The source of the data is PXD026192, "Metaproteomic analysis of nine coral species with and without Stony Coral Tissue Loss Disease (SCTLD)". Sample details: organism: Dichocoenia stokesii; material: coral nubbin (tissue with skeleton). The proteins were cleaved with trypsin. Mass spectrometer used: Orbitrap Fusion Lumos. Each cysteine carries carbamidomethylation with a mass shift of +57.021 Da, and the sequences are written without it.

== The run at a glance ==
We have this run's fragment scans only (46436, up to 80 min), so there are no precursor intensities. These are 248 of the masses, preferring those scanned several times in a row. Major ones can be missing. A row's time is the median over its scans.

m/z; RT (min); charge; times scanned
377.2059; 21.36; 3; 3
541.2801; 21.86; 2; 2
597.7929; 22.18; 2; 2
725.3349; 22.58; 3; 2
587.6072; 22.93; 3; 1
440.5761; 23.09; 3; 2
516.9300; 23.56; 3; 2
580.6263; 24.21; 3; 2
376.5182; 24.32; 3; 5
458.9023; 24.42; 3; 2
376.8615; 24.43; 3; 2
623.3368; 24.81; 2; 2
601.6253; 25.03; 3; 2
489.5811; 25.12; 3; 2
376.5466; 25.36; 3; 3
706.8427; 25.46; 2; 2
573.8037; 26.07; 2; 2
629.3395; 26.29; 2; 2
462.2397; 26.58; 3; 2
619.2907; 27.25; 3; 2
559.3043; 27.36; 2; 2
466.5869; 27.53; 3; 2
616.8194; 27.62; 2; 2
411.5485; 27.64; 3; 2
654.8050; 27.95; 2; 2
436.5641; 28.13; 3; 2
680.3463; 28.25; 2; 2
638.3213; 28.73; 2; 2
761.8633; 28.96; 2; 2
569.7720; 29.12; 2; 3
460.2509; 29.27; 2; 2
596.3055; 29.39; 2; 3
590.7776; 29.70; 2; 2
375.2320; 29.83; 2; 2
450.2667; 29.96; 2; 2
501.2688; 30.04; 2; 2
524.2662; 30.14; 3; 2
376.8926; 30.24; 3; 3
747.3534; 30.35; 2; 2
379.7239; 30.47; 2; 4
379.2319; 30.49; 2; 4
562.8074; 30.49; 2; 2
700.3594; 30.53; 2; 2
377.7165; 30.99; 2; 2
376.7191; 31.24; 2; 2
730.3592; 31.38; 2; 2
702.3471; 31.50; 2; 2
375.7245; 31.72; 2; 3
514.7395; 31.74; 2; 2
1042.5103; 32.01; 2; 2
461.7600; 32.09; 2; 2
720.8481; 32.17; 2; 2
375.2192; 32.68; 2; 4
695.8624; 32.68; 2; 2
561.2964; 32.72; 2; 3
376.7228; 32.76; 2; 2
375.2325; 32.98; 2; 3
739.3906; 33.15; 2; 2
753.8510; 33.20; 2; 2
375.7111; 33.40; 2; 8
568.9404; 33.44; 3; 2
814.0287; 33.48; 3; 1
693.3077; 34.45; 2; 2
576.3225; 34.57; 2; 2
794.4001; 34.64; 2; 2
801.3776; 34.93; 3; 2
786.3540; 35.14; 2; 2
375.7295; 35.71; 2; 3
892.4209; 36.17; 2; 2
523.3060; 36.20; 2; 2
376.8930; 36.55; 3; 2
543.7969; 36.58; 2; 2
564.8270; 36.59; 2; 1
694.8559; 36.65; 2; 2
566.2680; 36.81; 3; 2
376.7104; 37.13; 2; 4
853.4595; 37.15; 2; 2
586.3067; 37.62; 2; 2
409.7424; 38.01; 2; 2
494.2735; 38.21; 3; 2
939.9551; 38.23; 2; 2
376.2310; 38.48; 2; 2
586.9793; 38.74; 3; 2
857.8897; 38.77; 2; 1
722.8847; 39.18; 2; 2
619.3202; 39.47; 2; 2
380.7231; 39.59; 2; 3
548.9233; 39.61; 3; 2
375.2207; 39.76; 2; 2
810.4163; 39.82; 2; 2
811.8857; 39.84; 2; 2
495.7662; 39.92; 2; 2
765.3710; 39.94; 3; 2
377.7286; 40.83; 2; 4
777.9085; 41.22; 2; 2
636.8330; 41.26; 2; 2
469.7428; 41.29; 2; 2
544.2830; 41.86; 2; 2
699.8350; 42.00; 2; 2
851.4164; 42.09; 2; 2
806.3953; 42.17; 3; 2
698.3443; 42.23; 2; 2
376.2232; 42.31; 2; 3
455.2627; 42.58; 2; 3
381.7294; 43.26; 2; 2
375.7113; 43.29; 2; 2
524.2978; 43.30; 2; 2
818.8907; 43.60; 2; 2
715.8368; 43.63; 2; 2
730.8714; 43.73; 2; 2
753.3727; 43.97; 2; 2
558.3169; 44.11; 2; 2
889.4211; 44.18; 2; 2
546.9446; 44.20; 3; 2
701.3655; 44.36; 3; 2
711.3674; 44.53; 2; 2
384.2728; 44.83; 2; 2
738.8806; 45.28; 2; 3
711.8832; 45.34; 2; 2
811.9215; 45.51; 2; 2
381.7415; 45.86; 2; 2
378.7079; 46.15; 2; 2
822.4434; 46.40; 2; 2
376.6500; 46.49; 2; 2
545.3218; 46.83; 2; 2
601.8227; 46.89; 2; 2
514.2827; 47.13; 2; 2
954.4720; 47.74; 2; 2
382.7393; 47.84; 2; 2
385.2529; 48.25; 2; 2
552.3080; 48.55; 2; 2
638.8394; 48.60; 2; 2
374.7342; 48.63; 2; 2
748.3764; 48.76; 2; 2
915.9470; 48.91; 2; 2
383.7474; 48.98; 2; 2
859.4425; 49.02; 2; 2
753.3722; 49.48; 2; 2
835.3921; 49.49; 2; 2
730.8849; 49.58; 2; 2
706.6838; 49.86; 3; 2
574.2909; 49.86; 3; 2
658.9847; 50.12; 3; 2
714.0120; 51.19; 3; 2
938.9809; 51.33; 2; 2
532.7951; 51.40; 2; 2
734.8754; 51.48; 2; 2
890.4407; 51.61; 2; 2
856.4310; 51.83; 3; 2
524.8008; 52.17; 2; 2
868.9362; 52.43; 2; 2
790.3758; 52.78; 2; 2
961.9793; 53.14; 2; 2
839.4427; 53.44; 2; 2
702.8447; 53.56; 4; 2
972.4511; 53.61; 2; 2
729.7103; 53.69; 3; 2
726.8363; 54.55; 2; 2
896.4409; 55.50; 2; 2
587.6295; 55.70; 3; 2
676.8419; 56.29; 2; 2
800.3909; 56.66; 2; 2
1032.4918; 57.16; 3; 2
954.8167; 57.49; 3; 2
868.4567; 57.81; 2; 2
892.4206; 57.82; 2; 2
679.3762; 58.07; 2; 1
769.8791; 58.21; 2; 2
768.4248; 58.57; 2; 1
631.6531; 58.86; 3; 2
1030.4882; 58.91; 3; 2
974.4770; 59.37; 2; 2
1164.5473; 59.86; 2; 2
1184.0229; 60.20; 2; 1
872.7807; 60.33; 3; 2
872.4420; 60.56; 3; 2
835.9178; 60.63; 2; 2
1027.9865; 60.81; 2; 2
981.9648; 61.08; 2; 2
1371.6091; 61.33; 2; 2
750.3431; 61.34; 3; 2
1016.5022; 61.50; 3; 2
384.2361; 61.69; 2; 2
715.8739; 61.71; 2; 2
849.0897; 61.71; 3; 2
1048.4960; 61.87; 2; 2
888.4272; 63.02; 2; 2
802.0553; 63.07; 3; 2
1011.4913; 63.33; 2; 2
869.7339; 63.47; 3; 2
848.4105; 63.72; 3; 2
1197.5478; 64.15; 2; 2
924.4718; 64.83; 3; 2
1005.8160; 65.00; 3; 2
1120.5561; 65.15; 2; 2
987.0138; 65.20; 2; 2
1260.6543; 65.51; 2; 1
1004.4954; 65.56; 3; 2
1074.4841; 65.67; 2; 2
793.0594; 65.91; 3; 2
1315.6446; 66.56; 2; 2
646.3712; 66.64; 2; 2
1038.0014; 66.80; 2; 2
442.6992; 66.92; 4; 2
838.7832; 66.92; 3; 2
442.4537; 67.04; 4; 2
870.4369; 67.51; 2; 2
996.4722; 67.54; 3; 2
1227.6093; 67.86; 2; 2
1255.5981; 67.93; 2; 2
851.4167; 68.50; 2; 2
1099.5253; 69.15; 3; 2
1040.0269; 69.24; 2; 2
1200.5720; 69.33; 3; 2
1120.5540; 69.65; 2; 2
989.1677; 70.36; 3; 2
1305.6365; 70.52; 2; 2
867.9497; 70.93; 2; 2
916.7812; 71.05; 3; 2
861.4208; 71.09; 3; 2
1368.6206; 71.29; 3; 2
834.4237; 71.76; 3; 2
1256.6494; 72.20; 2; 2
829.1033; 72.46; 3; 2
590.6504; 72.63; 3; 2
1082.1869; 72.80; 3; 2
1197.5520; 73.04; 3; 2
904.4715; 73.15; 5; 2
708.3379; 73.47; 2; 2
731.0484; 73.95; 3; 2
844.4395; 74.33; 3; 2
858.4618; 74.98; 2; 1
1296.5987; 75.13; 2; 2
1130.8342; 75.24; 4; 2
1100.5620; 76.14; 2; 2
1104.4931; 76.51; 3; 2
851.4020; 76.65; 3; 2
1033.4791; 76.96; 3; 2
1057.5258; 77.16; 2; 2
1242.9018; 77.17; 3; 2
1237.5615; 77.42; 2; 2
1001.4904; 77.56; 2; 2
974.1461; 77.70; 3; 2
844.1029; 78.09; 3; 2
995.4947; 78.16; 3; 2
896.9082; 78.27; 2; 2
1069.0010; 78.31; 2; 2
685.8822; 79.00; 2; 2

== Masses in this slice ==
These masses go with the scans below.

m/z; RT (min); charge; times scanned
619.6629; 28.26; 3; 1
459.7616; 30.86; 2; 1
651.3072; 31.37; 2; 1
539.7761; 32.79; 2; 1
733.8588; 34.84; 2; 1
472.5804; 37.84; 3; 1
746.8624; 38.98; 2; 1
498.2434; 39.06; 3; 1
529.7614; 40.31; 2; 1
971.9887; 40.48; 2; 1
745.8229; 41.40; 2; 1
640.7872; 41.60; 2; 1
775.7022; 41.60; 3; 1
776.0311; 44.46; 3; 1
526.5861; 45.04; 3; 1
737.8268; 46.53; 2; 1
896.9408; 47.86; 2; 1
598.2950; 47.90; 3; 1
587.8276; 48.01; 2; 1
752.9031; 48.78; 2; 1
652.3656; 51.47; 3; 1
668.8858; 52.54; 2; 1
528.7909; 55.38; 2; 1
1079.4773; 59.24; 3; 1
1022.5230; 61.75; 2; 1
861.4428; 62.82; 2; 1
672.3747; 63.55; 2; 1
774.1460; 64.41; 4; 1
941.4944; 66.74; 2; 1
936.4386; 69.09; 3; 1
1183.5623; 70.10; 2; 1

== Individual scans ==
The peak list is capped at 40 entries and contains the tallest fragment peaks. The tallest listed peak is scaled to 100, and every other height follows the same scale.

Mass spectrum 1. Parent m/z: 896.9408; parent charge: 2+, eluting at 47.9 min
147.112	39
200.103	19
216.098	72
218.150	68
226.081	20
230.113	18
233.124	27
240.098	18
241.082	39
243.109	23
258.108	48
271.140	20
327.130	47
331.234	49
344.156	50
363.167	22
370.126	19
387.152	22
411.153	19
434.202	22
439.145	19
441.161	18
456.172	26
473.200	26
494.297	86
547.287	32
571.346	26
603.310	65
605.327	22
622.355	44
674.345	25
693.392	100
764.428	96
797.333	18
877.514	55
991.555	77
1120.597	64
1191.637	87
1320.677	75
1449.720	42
Interpretation: no peptide assigned

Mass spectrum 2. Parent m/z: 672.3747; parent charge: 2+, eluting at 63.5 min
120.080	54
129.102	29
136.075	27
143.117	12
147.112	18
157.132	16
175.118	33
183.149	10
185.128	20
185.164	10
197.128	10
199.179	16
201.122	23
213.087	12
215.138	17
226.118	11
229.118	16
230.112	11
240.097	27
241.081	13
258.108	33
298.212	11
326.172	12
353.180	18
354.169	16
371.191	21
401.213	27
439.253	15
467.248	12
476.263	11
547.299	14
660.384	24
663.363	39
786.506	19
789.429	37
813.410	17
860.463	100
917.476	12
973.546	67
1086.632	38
Interpretation: QEIIAELAAMVR
Match probability: 0.99
Other possibilities: none found
Explained peaks: 175.118 [y1], 476.263 [y4], 547.299 [y5], 660.384 [y6], 789.429 [y7], 860.463 [y8], 973.546 [y9], 1086.632 [y10], 258.108 [b2], 371.191 [b3], 240.097 [b2-H2O], 241.081 [b2-NH3], 353.180 [b3-H2O], 354.169 [b3-NH3], 467.248 [b4-NH3], 230.112 [a2], 663.363 [prec-H2O++], 157.132 [IA-CO internal], 185.128 [IA internal], 298.212 [IIA internal]

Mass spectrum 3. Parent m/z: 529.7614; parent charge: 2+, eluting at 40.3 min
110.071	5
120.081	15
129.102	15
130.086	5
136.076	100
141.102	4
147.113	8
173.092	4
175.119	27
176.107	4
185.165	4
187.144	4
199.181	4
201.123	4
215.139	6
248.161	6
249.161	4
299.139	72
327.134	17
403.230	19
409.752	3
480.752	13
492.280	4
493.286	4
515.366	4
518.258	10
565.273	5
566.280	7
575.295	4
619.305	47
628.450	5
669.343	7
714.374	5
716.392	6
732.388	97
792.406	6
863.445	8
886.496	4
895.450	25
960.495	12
Interpretation: YYLTDLDR
Match probability: 0.95
Other possibilities: none found
Explained peaks: 175.119 [y1], 403.230 [y3], 518.258 [y4], 619.305 [y5], 732.388 [y6], 895.450 [y7], 327.134 [b2], 714.374 [y6-H2O], 299.139 [a2], 187.144 [LT-CO internal], 215.139 [LT internal], 136.076 [imm Y]

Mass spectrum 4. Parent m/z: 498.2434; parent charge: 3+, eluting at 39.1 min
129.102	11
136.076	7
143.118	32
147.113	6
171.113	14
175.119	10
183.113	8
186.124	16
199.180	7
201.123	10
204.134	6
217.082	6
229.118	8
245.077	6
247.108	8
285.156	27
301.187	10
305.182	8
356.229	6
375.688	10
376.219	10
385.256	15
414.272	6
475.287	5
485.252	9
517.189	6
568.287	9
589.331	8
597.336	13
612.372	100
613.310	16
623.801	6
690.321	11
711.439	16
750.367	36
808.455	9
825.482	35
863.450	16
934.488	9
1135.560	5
Interpretation: LDESNALHQFYR
Match probability: 0.99
Other possibilities: none found
Explained peaks: 175.119 [y1], 485.252 [y3], 613.310 [y4], 750.367 [y5], 375.688 [y5++], 863.450 [y6], 934.488 [y7], 1135.560 [y9], 568.287 [y9++], 690.321 [y11++], 229.118 [b2], 623.801 [y10-H2O++], 201.123 [a2], 136.076 [imm Y]

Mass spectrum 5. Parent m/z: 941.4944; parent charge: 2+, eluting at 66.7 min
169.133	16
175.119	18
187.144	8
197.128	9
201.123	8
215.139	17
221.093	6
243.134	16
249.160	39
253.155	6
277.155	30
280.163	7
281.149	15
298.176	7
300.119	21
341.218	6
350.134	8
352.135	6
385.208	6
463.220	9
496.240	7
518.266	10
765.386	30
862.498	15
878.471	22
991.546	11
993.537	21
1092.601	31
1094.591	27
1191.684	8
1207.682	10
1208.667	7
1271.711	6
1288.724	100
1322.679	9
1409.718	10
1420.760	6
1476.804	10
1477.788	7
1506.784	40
Interpretation: LEYGMPVTLIGESVFAR
Match probability: 0.99
Other possibilities: none found
Explained peaks: 175.119 [y1], 765.386 [y7], 878.471 [y8], 991.546 [y9], 1092.601 [y10], 1191.684 [y11], 1288.724 [y12], 243.134 [b2], 463.220 [b4], 1271.711 [y12-NH3], 215.139 [a2], 169.133 [PV-CO internal], 197.128 [PV internal], 201.123 [VT internal], 221.093 [YG internal], 280.163 [PVT-H2O internal], 298.176 [PVT internal], 350.134 [EYG internal], 352.135 [YGM internal]

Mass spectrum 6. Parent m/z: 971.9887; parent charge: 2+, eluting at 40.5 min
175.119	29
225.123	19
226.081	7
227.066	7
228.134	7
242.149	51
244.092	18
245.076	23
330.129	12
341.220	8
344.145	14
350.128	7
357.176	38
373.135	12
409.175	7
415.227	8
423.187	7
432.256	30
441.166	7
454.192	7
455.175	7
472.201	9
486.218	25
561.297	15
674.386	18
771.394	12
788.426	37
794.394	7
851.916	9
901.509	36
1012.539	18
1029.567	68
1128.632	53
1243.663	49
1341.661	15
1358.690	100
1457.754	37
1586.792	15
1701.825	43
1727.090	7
Interpretation: LQDEVDDVQLNLEKER
Match probability: 0.99
Other possibilities: none found
Explained peaks: 175.119 [y1], 432.256 [y3], 561.297 [y4], 674.386 [y5], 788.426 [y6], 901.509 [y7], 1029.567 [y8], 1128.632 [y9], 1243.663 [y10], 1358.690 [y11], 1457.754 [y12], 1586.792 [y13], 1701.825 [y14], 242.149 [b2], 357.176 [b3], 486.218 [b4], 415.227 [y3-NH3], 771.394 [y6-NH3], 1012.539 [y8-NH3], 1341.661 [y11-NH3], 225.123 [b2-NH3], 227.066 [DE-H2O internal], 228.134 [VQ internal], 244.092 [QD internal], 245.076 [DE internal], 330.129 [VDD internal], 341.220 [VQL internal], 344.145 [DEV internal], 373.135 [QDE internal], 472.201 [QDEV internal]

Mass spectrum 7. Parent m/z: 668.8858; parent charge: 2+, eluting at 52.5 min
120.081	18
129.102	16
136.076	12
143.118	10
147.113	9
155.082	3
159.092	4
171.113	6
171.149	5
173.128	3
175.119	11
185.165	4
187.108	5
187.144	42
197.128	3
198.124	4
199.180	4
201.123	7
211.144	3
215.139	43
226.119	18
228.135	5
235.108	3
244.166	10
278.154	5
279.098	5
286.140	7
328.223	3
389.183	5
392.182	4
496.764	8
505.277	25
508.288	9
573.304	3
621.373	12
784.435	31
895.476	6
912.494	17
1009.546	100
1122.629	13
Interpretation: TLLPQYLAVYR
Match probability: 0.99
Other possibilities: none found
Explained peaks: 175.119 [y1], 508.288 [y4], 621.373 [y5], 784.435 [y6], 912.494 [y7], 1009.546 [y8], 505.277 [y8++], 1122.629 [y9], 215.139 [b2], 328.223 [b3], 496.764 [y8-NH3++], 197.128 [b2-H2O], 187.144 [a2], 143.118 [AV-CO internal], 171.113 [AV internal], 198.124 [PQ-CO internal], 211.144 [LP internal], 226.119 [PQ internal], 389.183 [PQY internal], 573.304 [PQYLA internal], 136.076 [imm Y]

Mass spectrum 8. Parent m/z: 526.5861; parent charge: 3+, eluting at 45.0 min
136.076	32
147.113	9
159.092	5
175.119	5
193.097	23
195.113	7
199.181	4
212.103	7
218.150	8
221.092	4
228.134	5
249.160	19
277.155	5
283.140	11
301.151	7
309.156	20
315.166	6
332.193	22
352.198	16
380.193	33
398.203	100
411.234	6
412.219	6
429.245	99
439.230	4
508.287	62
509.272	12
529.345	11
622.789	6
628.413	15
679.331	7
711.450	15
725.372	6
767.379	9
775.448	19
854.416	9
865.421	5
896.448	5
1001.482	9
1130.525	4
Interpretation: GYLNEFEQMYRK
Match probability: 0.99
Other possibilities: none found
Explained peaks: 147.113 [y1], 725.372 [y5], 854.416 [y6], 1001.482 [y7], 1130.525 [y8], 622.789 [y9++], 679.331 [y10++], 221.092 [b2], 193.097 [a2], 136.076 [imm Y]

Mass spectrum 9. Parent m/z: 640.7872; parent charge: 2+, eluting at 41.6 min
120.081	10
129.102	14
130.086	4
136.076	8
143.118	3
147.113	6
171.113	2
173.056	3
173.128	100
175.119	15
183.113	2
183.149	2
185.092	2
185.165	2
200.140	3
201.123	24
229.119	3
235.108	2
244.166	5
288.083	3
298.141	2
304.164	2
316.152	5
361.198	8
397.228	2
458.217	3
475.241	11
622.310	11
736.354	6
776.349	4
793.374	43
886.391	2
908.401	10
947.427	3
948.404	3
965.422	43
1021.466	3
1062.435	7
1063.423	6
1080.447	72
Interpretation: SLDGDGNFNWR
Match probability: 0.99
Other possibilities: none found
Explained peaks: 175.119 [y1], 361.198 [y2], 475.241 [y3], 622.310 [y4], 736.354 [y5], 793.374 [y6], 908.401 [y7], 965.422 [y8], 1080.447 [y9], 201.123 [b2], 316.152 [b3], 458.217 [y3-NH3], 776.349 [y6-NH3], 948.404 [y8-NH3], 1062.435 [y9-H2O], 1063.423 [y9-NH3], 183.113 [b2-H2O], 298.141 [b3-H2O], 173.128 [a2], 173.056 [DG internal], 229.119 [LD internal], 288.083 [DGD internal], 120.081 [imm F]

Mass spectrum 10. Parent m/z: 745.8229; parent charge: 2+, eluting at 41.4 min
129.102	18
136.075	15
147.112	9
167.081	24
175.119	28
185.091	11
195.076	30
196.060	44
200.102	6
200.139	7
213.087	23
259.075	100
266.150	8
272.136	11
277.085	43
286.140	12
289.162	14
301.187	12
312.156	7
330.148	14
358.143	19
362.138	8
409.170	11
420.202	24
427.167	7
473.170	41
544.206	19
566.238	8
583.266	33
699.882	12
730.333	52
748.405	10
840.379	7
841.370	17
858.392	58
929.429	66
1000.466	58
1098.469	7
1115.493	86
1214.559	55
Interpretation: EM(+15.99)VDAAQFYMNR
Match probability: 0.99
Other possibilities: none found
Explained peaks: 175.119 [y1], 289.162 [y2], 420.202 [y3], 583.266 [y4], 730.333 [y5], 858.392 [y6], 929.429 [y7], 1000.466 [y8], 1115.493 [y9], 1214.559 [y10], 277.085 [b2], 272.136 [y2-NH3], 566.238 [y4-NH3], 841.370 [y6-NH3], 1098.469 [y9-NH3], 213.087 [b2-CH4SO], 259.075 [b2-H2O], 312.156 [b3-CH4SO], 358.143 [b3-H2O], 473.170 [b4-H2O], 544.206 [b5-H2O], 200.102 [AQ internal], 286.140 [VDA internal], 362.138 [M(+15.99)VD internal], 136.075 [imm Y]

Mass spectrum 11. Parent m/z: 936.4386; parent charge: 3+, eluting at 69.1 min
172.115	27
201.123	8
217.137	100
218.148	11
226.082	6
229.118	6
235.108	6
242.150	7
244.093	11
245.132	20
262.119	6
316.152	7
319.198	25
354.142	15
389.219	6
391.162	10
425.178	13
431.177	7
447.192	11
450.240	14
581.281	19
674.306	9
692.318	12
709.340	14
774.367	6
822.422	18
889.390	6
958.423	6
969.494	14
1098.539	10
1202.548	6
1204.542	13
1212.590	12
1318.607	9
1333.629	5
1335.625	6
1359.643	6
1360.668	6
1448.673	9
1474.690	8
Interpretation: MISDIDKDGSGTIDFNEFLQMMTAK
Match probability: 0.99
Other possibilities: none found
Explained peaks: 218.148 [y2], 319.198 [y3], 450.240 [y4], 581.281 [y5], 709.340 [y6], 822.422 [y7], 969.494 [y8], 1098.539 [y9], 1212.590 [y10], 1359.643 [y11], 1474.690 [y12], 245.132 [b2], 447.192 [b4], 1333.629 [b13], 1448.673 [b14], 201.123 [y2-NH3], 692.318 [y6-NH3], 958.423 [b9-NH3], 1202.548 [b12-H2O], 217.137 [a2], 226.082 [NE-H2O internal], 229.118 [DI internal], 242.150 [LQ internal], 244.093 [NE internal], 262.119 [FN internal], 316.152 [ISD internal], 389.219 [FLQ internal], 391.162 [FNE internal], 431.177 [SDID internal]

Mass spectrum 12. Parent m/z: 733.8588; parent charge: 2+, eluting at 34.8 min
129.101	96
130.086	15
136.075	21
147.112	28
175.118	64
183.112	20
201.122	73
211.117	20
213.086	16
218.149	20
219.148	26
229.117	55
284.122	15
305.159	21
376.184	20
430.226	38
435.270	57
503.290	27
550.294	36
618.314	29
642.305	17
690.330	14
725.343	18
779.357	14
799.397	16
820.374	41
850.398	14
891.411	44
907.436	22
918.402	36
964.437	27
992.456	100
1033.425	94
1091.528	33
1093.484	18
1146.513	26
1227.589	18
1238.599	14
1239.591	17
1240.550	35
Interpretation: EVFVTASDDQTVR
Match probability: 0.99
Other possibilities: none found
Explained peaks: 175.118 [y1], 503.290 [y4], 618.314 [y5], 820.374 [y7], 891.411 [y8], 992.456 [y9], 1091.528 [y10], 1238.599 [y11], 229.117 [b2], 376.184 [b3], 201.122 [a2], 725.343 [prec-NH3++]

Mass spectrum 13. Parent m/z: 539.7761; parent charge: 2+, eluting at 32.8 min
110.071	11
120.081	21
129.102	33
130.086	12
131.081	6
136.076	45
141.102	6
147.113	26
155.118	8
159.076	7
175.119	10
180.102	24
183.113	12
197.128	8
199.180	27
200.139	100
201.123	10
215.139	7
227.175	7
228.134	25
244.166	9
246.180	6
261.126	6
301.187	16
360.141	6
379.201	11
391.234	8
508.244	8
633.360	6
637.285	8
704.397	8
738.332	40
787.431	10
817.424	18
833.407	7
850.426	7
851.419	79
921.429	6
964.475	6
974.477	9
Interpretation: NIITEETMK
Match probability: 0.99
Other possibilities: none found
Explained peaks: 147.113 [y1], 379.201 [y3], 508.244 [y4], 637.285 [y5], 738.332 [y6], 851.419 [y7], 228.134 [b2], 129.102 [y1-H2O], 130.086 [y1-NH3], 261.126 [y2-NH3], 833.407 [y7-H2O], 200.139 [a2], 197.128 [IT-H2O internal], 199.180 [II-CO internal], 215.139 [IT internal], 227.175 [II internal], 360.141 [TEE internal]

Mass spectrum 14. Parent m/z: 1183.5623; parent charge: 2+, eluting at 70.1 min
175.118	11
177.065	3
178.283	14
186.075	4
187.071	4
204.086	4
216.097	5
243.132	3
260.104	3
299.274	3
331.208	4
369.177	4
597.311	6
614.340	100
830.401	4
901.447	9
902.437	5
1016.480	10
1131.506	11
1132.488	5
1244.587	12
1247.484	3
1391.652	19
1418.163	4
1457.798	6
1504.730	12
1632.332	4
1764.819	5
Interpretation: EGLSSQMQLFLDDATDPWGVR at M+1
Match probability: 0.95
Other possibilities: none found
Explained peaks: 175.118 [y1], 331.208 [y3], 614.340 [y5], 830.401 [y7], 901.447 [y8], 1016.480 [y9], 1131.506 [y10], 1244.587 [y11], 1391.652 [y12], 1504.730 [y13], 187.071 [b2], 597.311 [y5-NH3], 369.177 [b4-H2O], 216.097 [SQ internal], 260.104 [QM internal]

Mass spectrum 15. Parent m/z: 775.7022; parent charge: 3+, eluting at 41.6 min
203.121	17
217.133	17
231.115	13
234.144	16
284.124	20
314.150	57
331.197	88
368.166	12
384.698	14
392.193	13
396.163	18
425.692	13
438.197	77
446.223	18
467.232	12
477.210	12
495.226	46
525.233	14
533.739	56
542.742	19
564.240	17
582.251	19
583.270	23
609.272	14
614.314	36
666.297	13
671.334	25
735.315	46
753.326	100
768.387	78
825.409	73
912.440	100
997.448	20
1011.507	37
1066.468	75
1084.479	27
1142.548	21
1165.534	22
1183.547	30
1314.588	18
Interpretation: SGNHVNGSPFSVMVSGPGPADPSK
Match probability: 0.99
Other possibilities: none found
Explained peaks: 234.144 [y2], 331.197 [y3], 446.223 [y4], 614.314 [y6], 671.334 [y7], 768.387 [y8], 384.698 [y8++], 825.409 [y9], 912.440 [y10], 1011.507 [y11], 1142.548 [y12], 396.163 [b4], 495.226 [b5], 609.272 [b6], 666.297 [b7], 753.326 [b8], 425.692 [b9++], 997.448 [b10], 1084.479 [b11], 542.742 [b11++], 1183.547 [b12], 1314.588 [b13], 735.315 [b8-H2O], 1066.468 [b11-H2O], 533.739 [b11-H2O++], 1165.534 [b12-H2O], 583.270 [b12-H2O++], 368.166 [a4], 467.232 [a5], 203.121 [VM-CO internal], 231.115 [VM internal], 284.124 [PAD internal], 438.197 [PGPAD internal]

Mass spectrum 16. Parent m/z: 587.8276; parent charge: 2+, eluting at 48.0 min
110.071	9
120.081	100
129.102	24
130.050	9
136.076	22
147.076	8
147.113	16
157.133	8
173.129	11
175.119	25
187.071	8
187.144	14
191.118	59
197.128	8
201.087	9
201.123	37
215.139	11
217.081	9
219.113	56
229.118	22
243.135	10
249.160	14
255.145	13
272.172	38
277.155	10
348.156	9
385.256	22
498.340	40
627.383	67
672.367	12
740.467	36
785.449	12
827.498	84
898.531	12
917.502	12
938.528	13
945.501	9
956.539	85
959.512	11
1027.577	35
Interpretation: FAESLEIIPR
Match probability: 0.99
Other possibilities: none found
Explained peaks: 175.119 [y1], 272.172 [y2], 385.256 [y3], 498.340 [y4], 627.383 [y5], 740.467 [y6], 827.498 [y7], 956.539 [y8], 1027.577 [y9], 219.113 [b2], 348.156 [b3], 255.145 [y2-NH3], 938.528 [y8-H2O], 191.118 [a2], 173.129 [SL-CO internal], 201.087 [AE internal], 201.123 [SL internal], 215.139 [LE-CO internal], 217.081 [ES internal], 243.135 [LE internal], 120.081 [imm F]

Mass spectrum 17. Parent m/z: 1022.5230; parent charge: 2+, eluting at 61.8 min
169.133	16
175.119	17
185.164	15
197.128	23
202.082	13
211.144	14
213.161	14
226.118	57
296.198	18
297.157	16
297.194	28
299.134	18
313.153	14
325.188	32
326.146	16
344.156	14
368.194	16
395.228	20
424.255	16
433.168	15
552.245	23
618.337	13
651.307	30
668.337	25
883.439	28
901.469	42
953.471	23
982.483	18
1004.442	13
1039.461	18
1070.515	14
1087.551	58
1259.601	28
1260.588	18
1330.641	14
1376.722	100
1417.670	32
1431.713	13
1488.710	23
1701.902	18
Interpretation: AANSPGAVPVVESAWNVFTK
Match probability: 0.60
Other possibilities: none found
Explained peaks: 395.228 [y3], 1376.722 [y12], 344.156 [b4], 668.337 [b8], 326.146 [b4-H2O], 552.245 [b7-NH3], 651.307 [b8-NH3], 226.118 [PGA internal], 296.198 [VPV internal], 299.134 [NSP internal], 313.153 [SPGA internal], 325.188 [PGAV internal]

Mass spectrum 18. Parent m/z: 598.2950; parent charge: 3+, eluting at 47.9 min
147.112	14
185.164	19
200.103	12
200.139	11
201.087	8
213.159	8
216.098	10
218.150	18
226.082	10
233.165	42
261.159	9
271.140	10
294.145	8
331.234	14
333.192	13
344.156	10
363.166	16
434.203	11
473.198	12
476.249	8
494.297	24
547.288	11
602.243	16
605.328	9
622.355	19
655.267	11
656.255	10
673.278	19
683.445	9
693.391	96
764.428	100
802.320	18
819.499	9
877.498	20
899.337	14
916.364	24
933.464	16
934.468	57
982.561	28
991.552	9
Interpretation: no confident match

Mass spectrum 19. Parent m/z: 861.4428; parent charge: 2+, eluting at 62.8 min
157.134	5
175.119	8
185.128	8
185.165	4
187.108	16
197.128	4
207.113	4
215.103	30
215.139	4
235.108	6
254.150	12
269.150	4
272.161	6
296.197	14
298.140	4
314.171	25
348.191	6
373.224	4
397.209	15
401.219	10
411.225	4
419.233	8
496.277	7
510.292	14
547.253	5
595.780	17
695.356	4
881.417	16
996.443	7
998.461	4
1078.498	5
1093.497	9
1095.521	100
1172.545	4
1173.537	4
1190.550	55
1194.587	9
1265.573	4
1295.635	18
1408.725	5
Interpretation: DVVLTVPSFFNQAER
Match probability: 0.99
Other possibilities: none found
Explained peaks: 175.119 [y1], 998.461 [y8], 1095.521 [y9], 1194.587 [y10], 1295.635 [y11], 1408.725 [y12], 215.103 [b2], 314.171 [b3], 1078.498 [y9-NH3], 510.292 [b5-H2O], 187.108 [a2], 197.128 [VP internal], 207.113 [SF-CO internal], 215.139 [LT internal], 235.108 [SF internal]

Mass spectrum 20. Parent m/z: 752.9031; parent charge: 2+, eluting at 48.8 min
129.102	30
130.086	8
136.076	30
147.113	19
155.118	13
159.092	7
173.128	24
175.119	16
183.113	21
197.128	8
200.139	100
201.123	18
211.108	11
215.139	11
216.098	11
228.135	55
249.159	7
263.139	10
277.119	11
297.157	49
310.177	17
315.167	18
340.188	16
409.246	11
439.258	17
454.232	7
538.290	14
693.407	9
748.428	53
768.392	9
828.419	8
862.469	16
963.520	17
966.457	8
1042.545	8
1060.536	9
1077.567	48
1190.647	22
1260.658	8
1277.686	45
Interpretation: NLSINTNPLEVYK
Match probability: 0.99
Other possibilities: none found
Explained peaks: 147.113 [y1], 310.177 [y2], 409.246 [y3], 538.290 [y4], 748.428 [y6], 862.469 [y7], 963.520 [y8], 1077.567 [y9], 1190.647 [y10], 1277.686 [y11], 228.135 [b2], 315.167 [b3], 129.102 [y1-H2O], 130.086 [y1-NH3], 1060.536 [y9-NH3], 1260.658 [y11-NH3], 211.108 [b2-NH3], 297.157 [b3-H2O], 200.139 [a2], 173.128 [LS-CO internal], 183.113 [LS-H2O internal], 201.123 [LS internal], 216.098 [NT internal], 263.139 [VY internal], 340.188 [PLE internal], 439.258 [PLEV internal], 454.232 [NPLE internal], 136.076 [imm Y]

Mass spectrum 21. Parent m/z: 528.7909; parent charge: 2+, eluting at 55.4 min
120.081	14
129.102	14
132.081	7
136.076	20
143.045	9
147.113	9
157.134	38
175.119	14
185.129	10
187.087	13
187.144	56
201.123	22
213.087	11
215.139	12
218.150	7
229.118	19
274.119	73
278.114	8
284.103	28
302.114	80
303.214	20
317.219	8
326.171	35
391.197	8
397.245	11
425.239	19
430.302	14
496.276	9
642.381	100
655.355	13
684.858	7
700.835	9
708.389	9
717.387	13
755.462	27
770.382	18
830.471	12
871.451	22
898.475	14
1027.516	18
Interpretation: DWIPDLVAK
Match probability: 0.99
Other possibilities: none found
Explained peaks: 147.113 [y1], 218.150 [y2], 317.219 [y3], 430.302 [y4], 642.381 [y6], 755.462 [y7], 302.114 [b2], 129.102 [y1-H2O], 201.123 [y2-NH3], 284.103 [b2-H2O], 274.119 [a2], 213.087 [PD internal], 229.118 [DL internal], 326.171 [IPD internal], 425.239 [PDLV internal], 496.276 [PDLVA internal]
Apparently also in the isolation window: TLDLLEKDYFGLR (3+, m/z 528.29): 175.119 [y1], 215.139 [b2], 655.355 [y5], 770.382 [y6], 898.475 [y7], 1027.516 [y8]

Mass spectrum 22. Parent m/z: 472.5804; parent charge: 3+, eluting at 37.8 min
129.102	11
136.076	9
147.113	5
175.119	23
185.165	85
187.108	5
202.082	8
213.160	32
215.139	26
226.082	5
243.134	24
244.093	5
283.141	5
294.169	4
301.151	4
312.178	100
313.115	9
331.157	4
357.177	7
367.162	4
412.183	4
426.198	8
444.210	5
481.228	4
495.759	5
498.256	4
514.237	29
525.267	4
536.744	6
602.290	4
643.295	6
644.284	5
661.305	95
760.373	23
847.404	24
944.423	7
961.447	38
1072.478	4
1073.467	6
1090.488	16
Interpretation: none found

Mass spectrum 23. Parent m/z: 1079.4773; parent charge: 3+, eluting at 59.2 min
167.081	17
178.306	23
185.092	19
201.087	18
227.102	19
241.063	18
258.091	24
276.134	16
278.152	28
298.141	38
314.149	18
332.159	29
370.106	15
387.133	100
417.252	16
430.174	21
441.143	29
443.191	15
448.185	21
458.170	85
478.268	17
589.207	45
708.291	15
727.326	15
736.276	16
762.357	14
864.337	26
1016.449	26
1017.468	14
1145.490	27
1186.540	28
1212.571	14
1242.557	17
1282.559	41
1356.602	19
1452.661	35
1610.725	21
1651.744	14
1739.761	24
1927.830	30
Interpretation: CPEALFQ(+0.98)PSFLGM(+15.99)ESAGIHETCYNSIMK at M+2
Match probability: 0.50
Other possibilities: CPEALFQPSFLGM(+15.99)ESAGIHETCYNSIMK at M+3 [0.30]; CPEALFQP(+15.99)SFLGMESAGIHETCYNSIMK at M+3 [0.10]
Explained peaks under the best match: 278.152 [y2], 478.268 [y4], 1016.449 [y8], 1145.490 [y9], 1282.559 [y10], 1452.661 [y12], 762.357 [y13++], 1610.725 [y14], 1739.761 [y15], 258.091 [b2], 387.133 [b3], 458.170 [b4], 430.174 [a4], 167.081 [PS-H2O internal], 185.092 [PS internal], 201.087 [EA internal], 227.102 [PE internal], 298.141 [PEA internal], 314.149 [PSF-H2O internal], 332.159 [PSF internal]

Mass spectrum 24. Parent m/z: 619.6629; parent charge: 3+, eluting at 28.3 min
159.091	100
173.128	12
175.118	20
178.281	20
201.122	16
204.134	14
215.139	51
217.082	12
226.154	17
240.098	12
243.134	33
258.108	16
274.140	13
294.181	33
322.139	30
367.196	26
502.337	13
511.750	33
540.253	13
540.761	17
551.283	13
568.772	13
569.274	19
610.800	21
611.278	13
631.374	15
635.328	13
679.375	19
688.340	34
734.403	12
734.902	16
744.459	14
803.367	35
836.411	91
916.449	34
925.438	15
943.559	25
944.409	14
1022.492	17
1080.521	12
Interpretation: unassigned

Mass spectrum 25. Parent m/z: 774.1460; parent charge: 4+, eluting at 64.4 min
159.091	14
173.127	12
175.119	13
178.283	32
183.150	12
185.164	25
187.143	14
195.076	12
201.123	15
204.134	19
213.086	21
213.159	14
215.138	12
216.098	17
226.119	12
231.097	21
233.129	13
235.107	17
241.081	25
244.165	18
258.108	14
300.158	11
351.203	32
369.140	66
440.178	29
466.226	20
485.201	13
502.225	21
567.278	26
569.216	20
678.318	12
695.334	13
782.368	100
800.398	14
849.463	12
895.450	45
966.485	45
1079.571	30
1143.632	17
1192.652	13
Interpretation: EEQAEVADPKDLDKVSFLLAISQTDFGK
Match probability: 0.90
Other possibilities: none found
Explained peaks: 204.134 [y2], 351.203 [y3], 466.226 [y4], 567.278 [y5], 695.334 [y6], 782.368 [y7], 895.450 [y8], 966.485 [y9], 1079.571 [y10], 1192.652 [y11], 241.081 [b2-H2O], 369.140 [b3-H2O], 440.178 [b4-H2O], 569.216 [b5-H2O], 231.097 [a2], 173.127 [IS-CO internal], 201.123 [IS internal], 213.086 [DP internal], 216.098 [SQ internal], 235.107 [SF internal], 258.108 [EQ internal]

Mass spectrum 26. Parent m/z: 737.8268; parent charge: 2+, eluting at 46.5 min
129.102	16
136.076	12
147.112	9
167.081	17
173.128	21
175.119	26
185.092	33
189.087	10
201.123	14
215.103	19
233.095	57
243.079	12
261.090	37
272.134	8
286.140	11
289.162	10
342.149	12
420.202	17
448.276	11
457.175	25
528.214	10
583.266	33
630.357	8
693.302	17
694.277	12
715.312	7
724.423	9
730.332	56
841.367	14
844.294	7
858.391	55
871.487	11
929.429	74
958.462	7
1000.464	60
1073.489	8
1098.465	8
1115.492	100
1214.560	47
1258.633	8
Relative to scan 10, the neutral mass is about 15.99 Da lighter. Recurring here: that scan's y3, y4, y5, y6, y7, y8, y9 and y10. Shifted by that mass: scan 10's b2 to 261.090.
Interpretation: EMVDAAQFYMNR
Match probability: 0.99
Other possibilities: none found
Explained peaks: 175.119 [y1], 289.162 [y2], 420.202 [y3], 583.266 [y4], 730.332 [y5], 858.391 [y6], 929.429 [y7], 1000.464 [y8], 1115.492 [y9], 1214.560 [y10], 261.090 [b2], 272.134 [y2-NH3], 841.367 [y6-NH3], 1098.465 [y9-NH3], 243.079 [b2-H2O], 342.149 [b3-H2O], 457.175 [b4-H2O], 528.214 [b5-H2O], 233.095 [a2], 215.103 [VD internal], 286.140 [VDA internal], 136.076 [imm Y]

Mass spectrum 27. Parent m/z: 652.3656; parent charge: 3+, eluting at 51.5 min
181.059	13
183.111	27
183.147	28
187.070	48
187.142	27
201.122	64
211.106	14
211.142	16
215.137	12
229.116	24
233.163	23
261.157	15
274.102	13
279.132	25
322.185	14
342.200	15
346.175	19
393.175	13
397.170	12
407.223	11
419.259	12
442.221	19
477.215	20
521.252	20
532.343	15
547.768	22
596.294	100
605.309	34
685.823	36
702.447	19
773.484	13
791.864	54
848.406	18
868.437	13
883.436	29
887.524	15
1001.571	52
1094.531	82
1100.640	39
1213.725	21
Interpretation: EVGEVDILVNNAGILSGKK
Match probability: 0.99
Other possibilities: none found
Explained peaks: 419.259 [y4], 532.343 [y5], 702.447 [y7], 773.484 [y8], 887.524 [y9], 1001.571 [y10], 1100.640 [y11], 1213.725 [y12], 229.116 [b2], 211.106 [b2-H2O], 397.170 [b4-H2O], 201.122 [a2], 342.200 [DIL internal]

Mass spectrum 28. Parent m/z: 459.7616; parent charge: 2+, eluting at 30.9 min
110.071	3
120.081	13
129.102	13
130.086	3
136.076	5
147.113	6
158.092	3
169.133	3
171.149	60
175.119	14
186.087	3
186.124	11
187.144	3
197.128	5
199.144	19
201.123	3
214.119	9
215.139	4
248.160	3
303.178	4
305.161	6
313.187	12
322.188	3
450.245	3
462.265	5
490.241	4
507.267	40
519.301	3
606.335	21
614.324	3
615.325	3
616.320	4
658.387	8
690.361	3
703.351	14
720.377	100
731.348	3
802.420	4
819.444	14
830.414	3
Interpretation: VVNVGQFR
Match probability: 0.99
Other possibilities: none found
Explained peaks: 175.119 [y1], 322.188 [y2], 450.245 [y3], 507.267 [y4], 606.335 [y5], 720.377 [y6], 819.444 [y7], 199.144 [b2], 313.187 [b3], 158.092 [y1-NH3], 305.161 [y2-NH3], 490.241 [y4-NH3], 703.351 [y6-NH3], 802.420 [y7-NH3], 171.149 [a2], 186.087 [GQ internal], 186.124 [VN-CO internal], 214.119 [VN internal], 120.081 [imm F]

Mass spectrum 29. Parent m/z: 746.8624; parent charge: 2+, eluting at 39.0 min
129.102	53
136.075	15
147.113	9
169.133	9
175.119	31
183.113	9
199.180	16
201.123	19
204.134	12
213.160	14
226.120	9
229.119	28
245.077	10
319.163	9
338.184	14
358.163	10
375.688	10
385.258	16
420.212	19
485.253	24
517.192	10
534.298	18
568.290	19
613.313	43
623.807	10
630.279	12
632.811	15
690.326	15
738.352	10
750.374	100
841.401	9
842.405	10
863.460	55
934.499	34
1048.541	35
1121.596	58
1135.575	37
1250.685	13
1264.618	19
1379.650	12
Same neutral mass as scan 4, at another charge and at about the same time. Recurring here: scan 4's y3, y4, y5, y6, y7, y9, y9++ and y11++.
Interpretation: LDESNALHQFYR
Match probability: 0.99
Other possibilities: none found
Explained peaks: 175.119 [y1], 338.184 [y2], 485.253 [y3], 613.313 [y4], 750.374 [y5], 863.460 [y6], 934.499 [y7], 1048.541 [y8], 1135.575 [y9], 568.290 [y9++], 1264.618 [y10], 632.811 [y10++], 1379.650 [y11], 690.326 [y11++], 229.119 [b2], 358.163 [b3], 630.279 [b6], 623.807 [y10-H2O++], 201.123 [a2], 738.352 [prec-NH3++], 245.077 [DE internal], 136.075 [imm Y]

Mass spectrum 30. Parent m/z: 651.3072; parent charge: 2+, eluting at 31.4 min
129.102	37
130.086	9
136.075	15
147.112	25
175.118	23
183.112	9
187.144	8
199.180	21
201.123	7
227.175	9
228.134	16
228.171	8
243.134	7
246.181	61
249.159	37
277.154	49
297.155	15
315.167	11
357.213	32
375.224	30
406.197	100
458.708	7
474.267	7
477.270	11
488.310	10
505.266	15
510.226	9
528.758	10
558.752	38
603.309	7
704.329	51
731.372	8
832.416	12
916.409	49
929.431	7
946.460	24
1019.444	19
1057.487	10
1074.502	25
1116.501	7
Interpretation: INSAPDPEEAMK
Match probability: 0.90
Other possibilities: none found
Explained peaks: 147.112 [y1], 704.329 [y6], 916.409 [y8], 458.708 [y8++], 228.134 [b2], 315.167 [b3], 129.102 [y1-H2O], 130.086 [y1-NH3], 297.155 [b3-H2O]

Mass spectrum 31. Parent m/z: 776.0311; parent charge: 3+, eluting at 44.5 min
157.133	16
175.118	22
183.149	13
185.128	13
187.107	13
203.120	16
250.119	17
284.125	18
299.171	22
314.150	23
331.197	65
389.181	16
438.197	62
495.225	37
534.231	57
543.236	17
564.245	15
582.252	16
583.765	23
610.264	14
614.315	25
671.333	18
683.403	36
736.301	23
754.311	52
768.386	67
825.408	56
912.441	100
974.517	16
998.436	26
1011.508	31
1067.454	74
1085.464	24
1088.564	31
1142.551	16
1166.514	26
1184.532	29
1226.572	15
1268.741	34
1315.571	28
Against scan 15, the neutral mass is about 0.99 Da heavier. Shared peaks include that scan's y3, y6, y7, y8, y9, y10, y11 and y12. Moved by the same mass, divided by the ion's charge: scan 15's b8 to 754.311, b10 to 998.436, b11 to 1085.464, b11++ to 543.236, b12 to 1184.532.
Interpretation: SGNHVN(+0.98)GSPFSVMVSGPGPADPSK
Match probability: 0.95
Other possibilities: none found
Explained peaks: 331.197 [y3], 614.315 [y6], 671.333 [y7], 768.386 [y8], 825.408 [y9], 912.441 [y10], 1011.508 [y11], 1142.551 [y12], 495.225 [b5], 754.311 [b8], 998.436 [b10], 1085.464 [b11], 543.236 [b11++], 1184.532 [b12], 1315.571 [b13], 736.301 [b8-H2O], 1067.454 [b11-H2O], 534.231 [b11-H2O++], 1166.514 [b12-H2O], 583.765 [b12-H2O++], 187.107 [SV internal], 284.125 [PAD internal], 389.181 [GSPF internal], 438.197 [PGPAD internal]

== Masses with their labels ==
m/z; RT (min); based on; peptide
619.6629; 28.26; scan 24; no label
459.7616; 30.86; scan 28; VVNVGQFR
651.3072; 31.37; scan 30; INSAPDPEEAMK
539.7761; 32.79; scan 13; NIITEETMK
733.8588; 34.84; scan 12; EVFVTASDDQTVR
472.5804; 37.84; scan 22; no label
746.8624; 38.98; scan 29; LDESNALHQFYR
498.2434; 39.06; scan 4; LDESNALHQFYR
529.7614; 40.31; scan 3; YYLTDLDR
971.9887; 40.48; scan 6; LQDEVDDVQLNLEKER
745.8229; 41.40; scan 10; EM(+15.99)VDAAQFYMNR
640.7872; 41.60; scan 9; SLDGDGNFNWR
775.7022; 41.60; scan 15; SGNHVNGSPFSVMVSGPGPADPSK
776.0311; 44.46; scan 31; SGNHVN(+0.98)GSPFSVMVSGPGPADPSK
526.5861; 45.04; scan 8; GYLNEFEQMYRK
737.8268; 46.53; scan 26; EMVDAAQFYMNR
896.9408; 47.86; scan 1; no label
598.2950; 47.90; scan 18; no label
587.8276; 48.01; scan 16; FAESLEIIPR
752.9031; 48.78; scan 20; NLSINTNPLEVYK
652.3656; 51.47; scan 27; EVGEVDILVNNAGILSGKK
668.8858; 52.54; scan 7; TLLPQYLAVYR
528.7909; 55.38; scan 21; DWIPDLVAK
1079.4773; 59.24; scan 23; CPEALFQ(+0.98)PSFLGM(+15.99)ESAGIHETCYNSIMK at M+2 (modification uncertain)
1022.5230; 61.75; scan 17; AANSPGAVPVVESAWNVFTK (uncertain)
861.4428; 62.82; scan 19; DVVLTVPSFFNQAER
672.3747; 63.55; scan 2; QEIIAELAAMVR
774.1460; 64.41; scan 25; EEQAEVADPKDLDKVSFLLAISQTDFGK
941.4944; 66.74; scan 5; LEYGMPVTLIGESVFAR
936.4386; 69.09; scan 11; MISDIDKDGSGTIDFNEFLQMMTAK
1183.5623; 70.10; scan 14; EGLSSQMQLFLDDATDPWGVR at M+1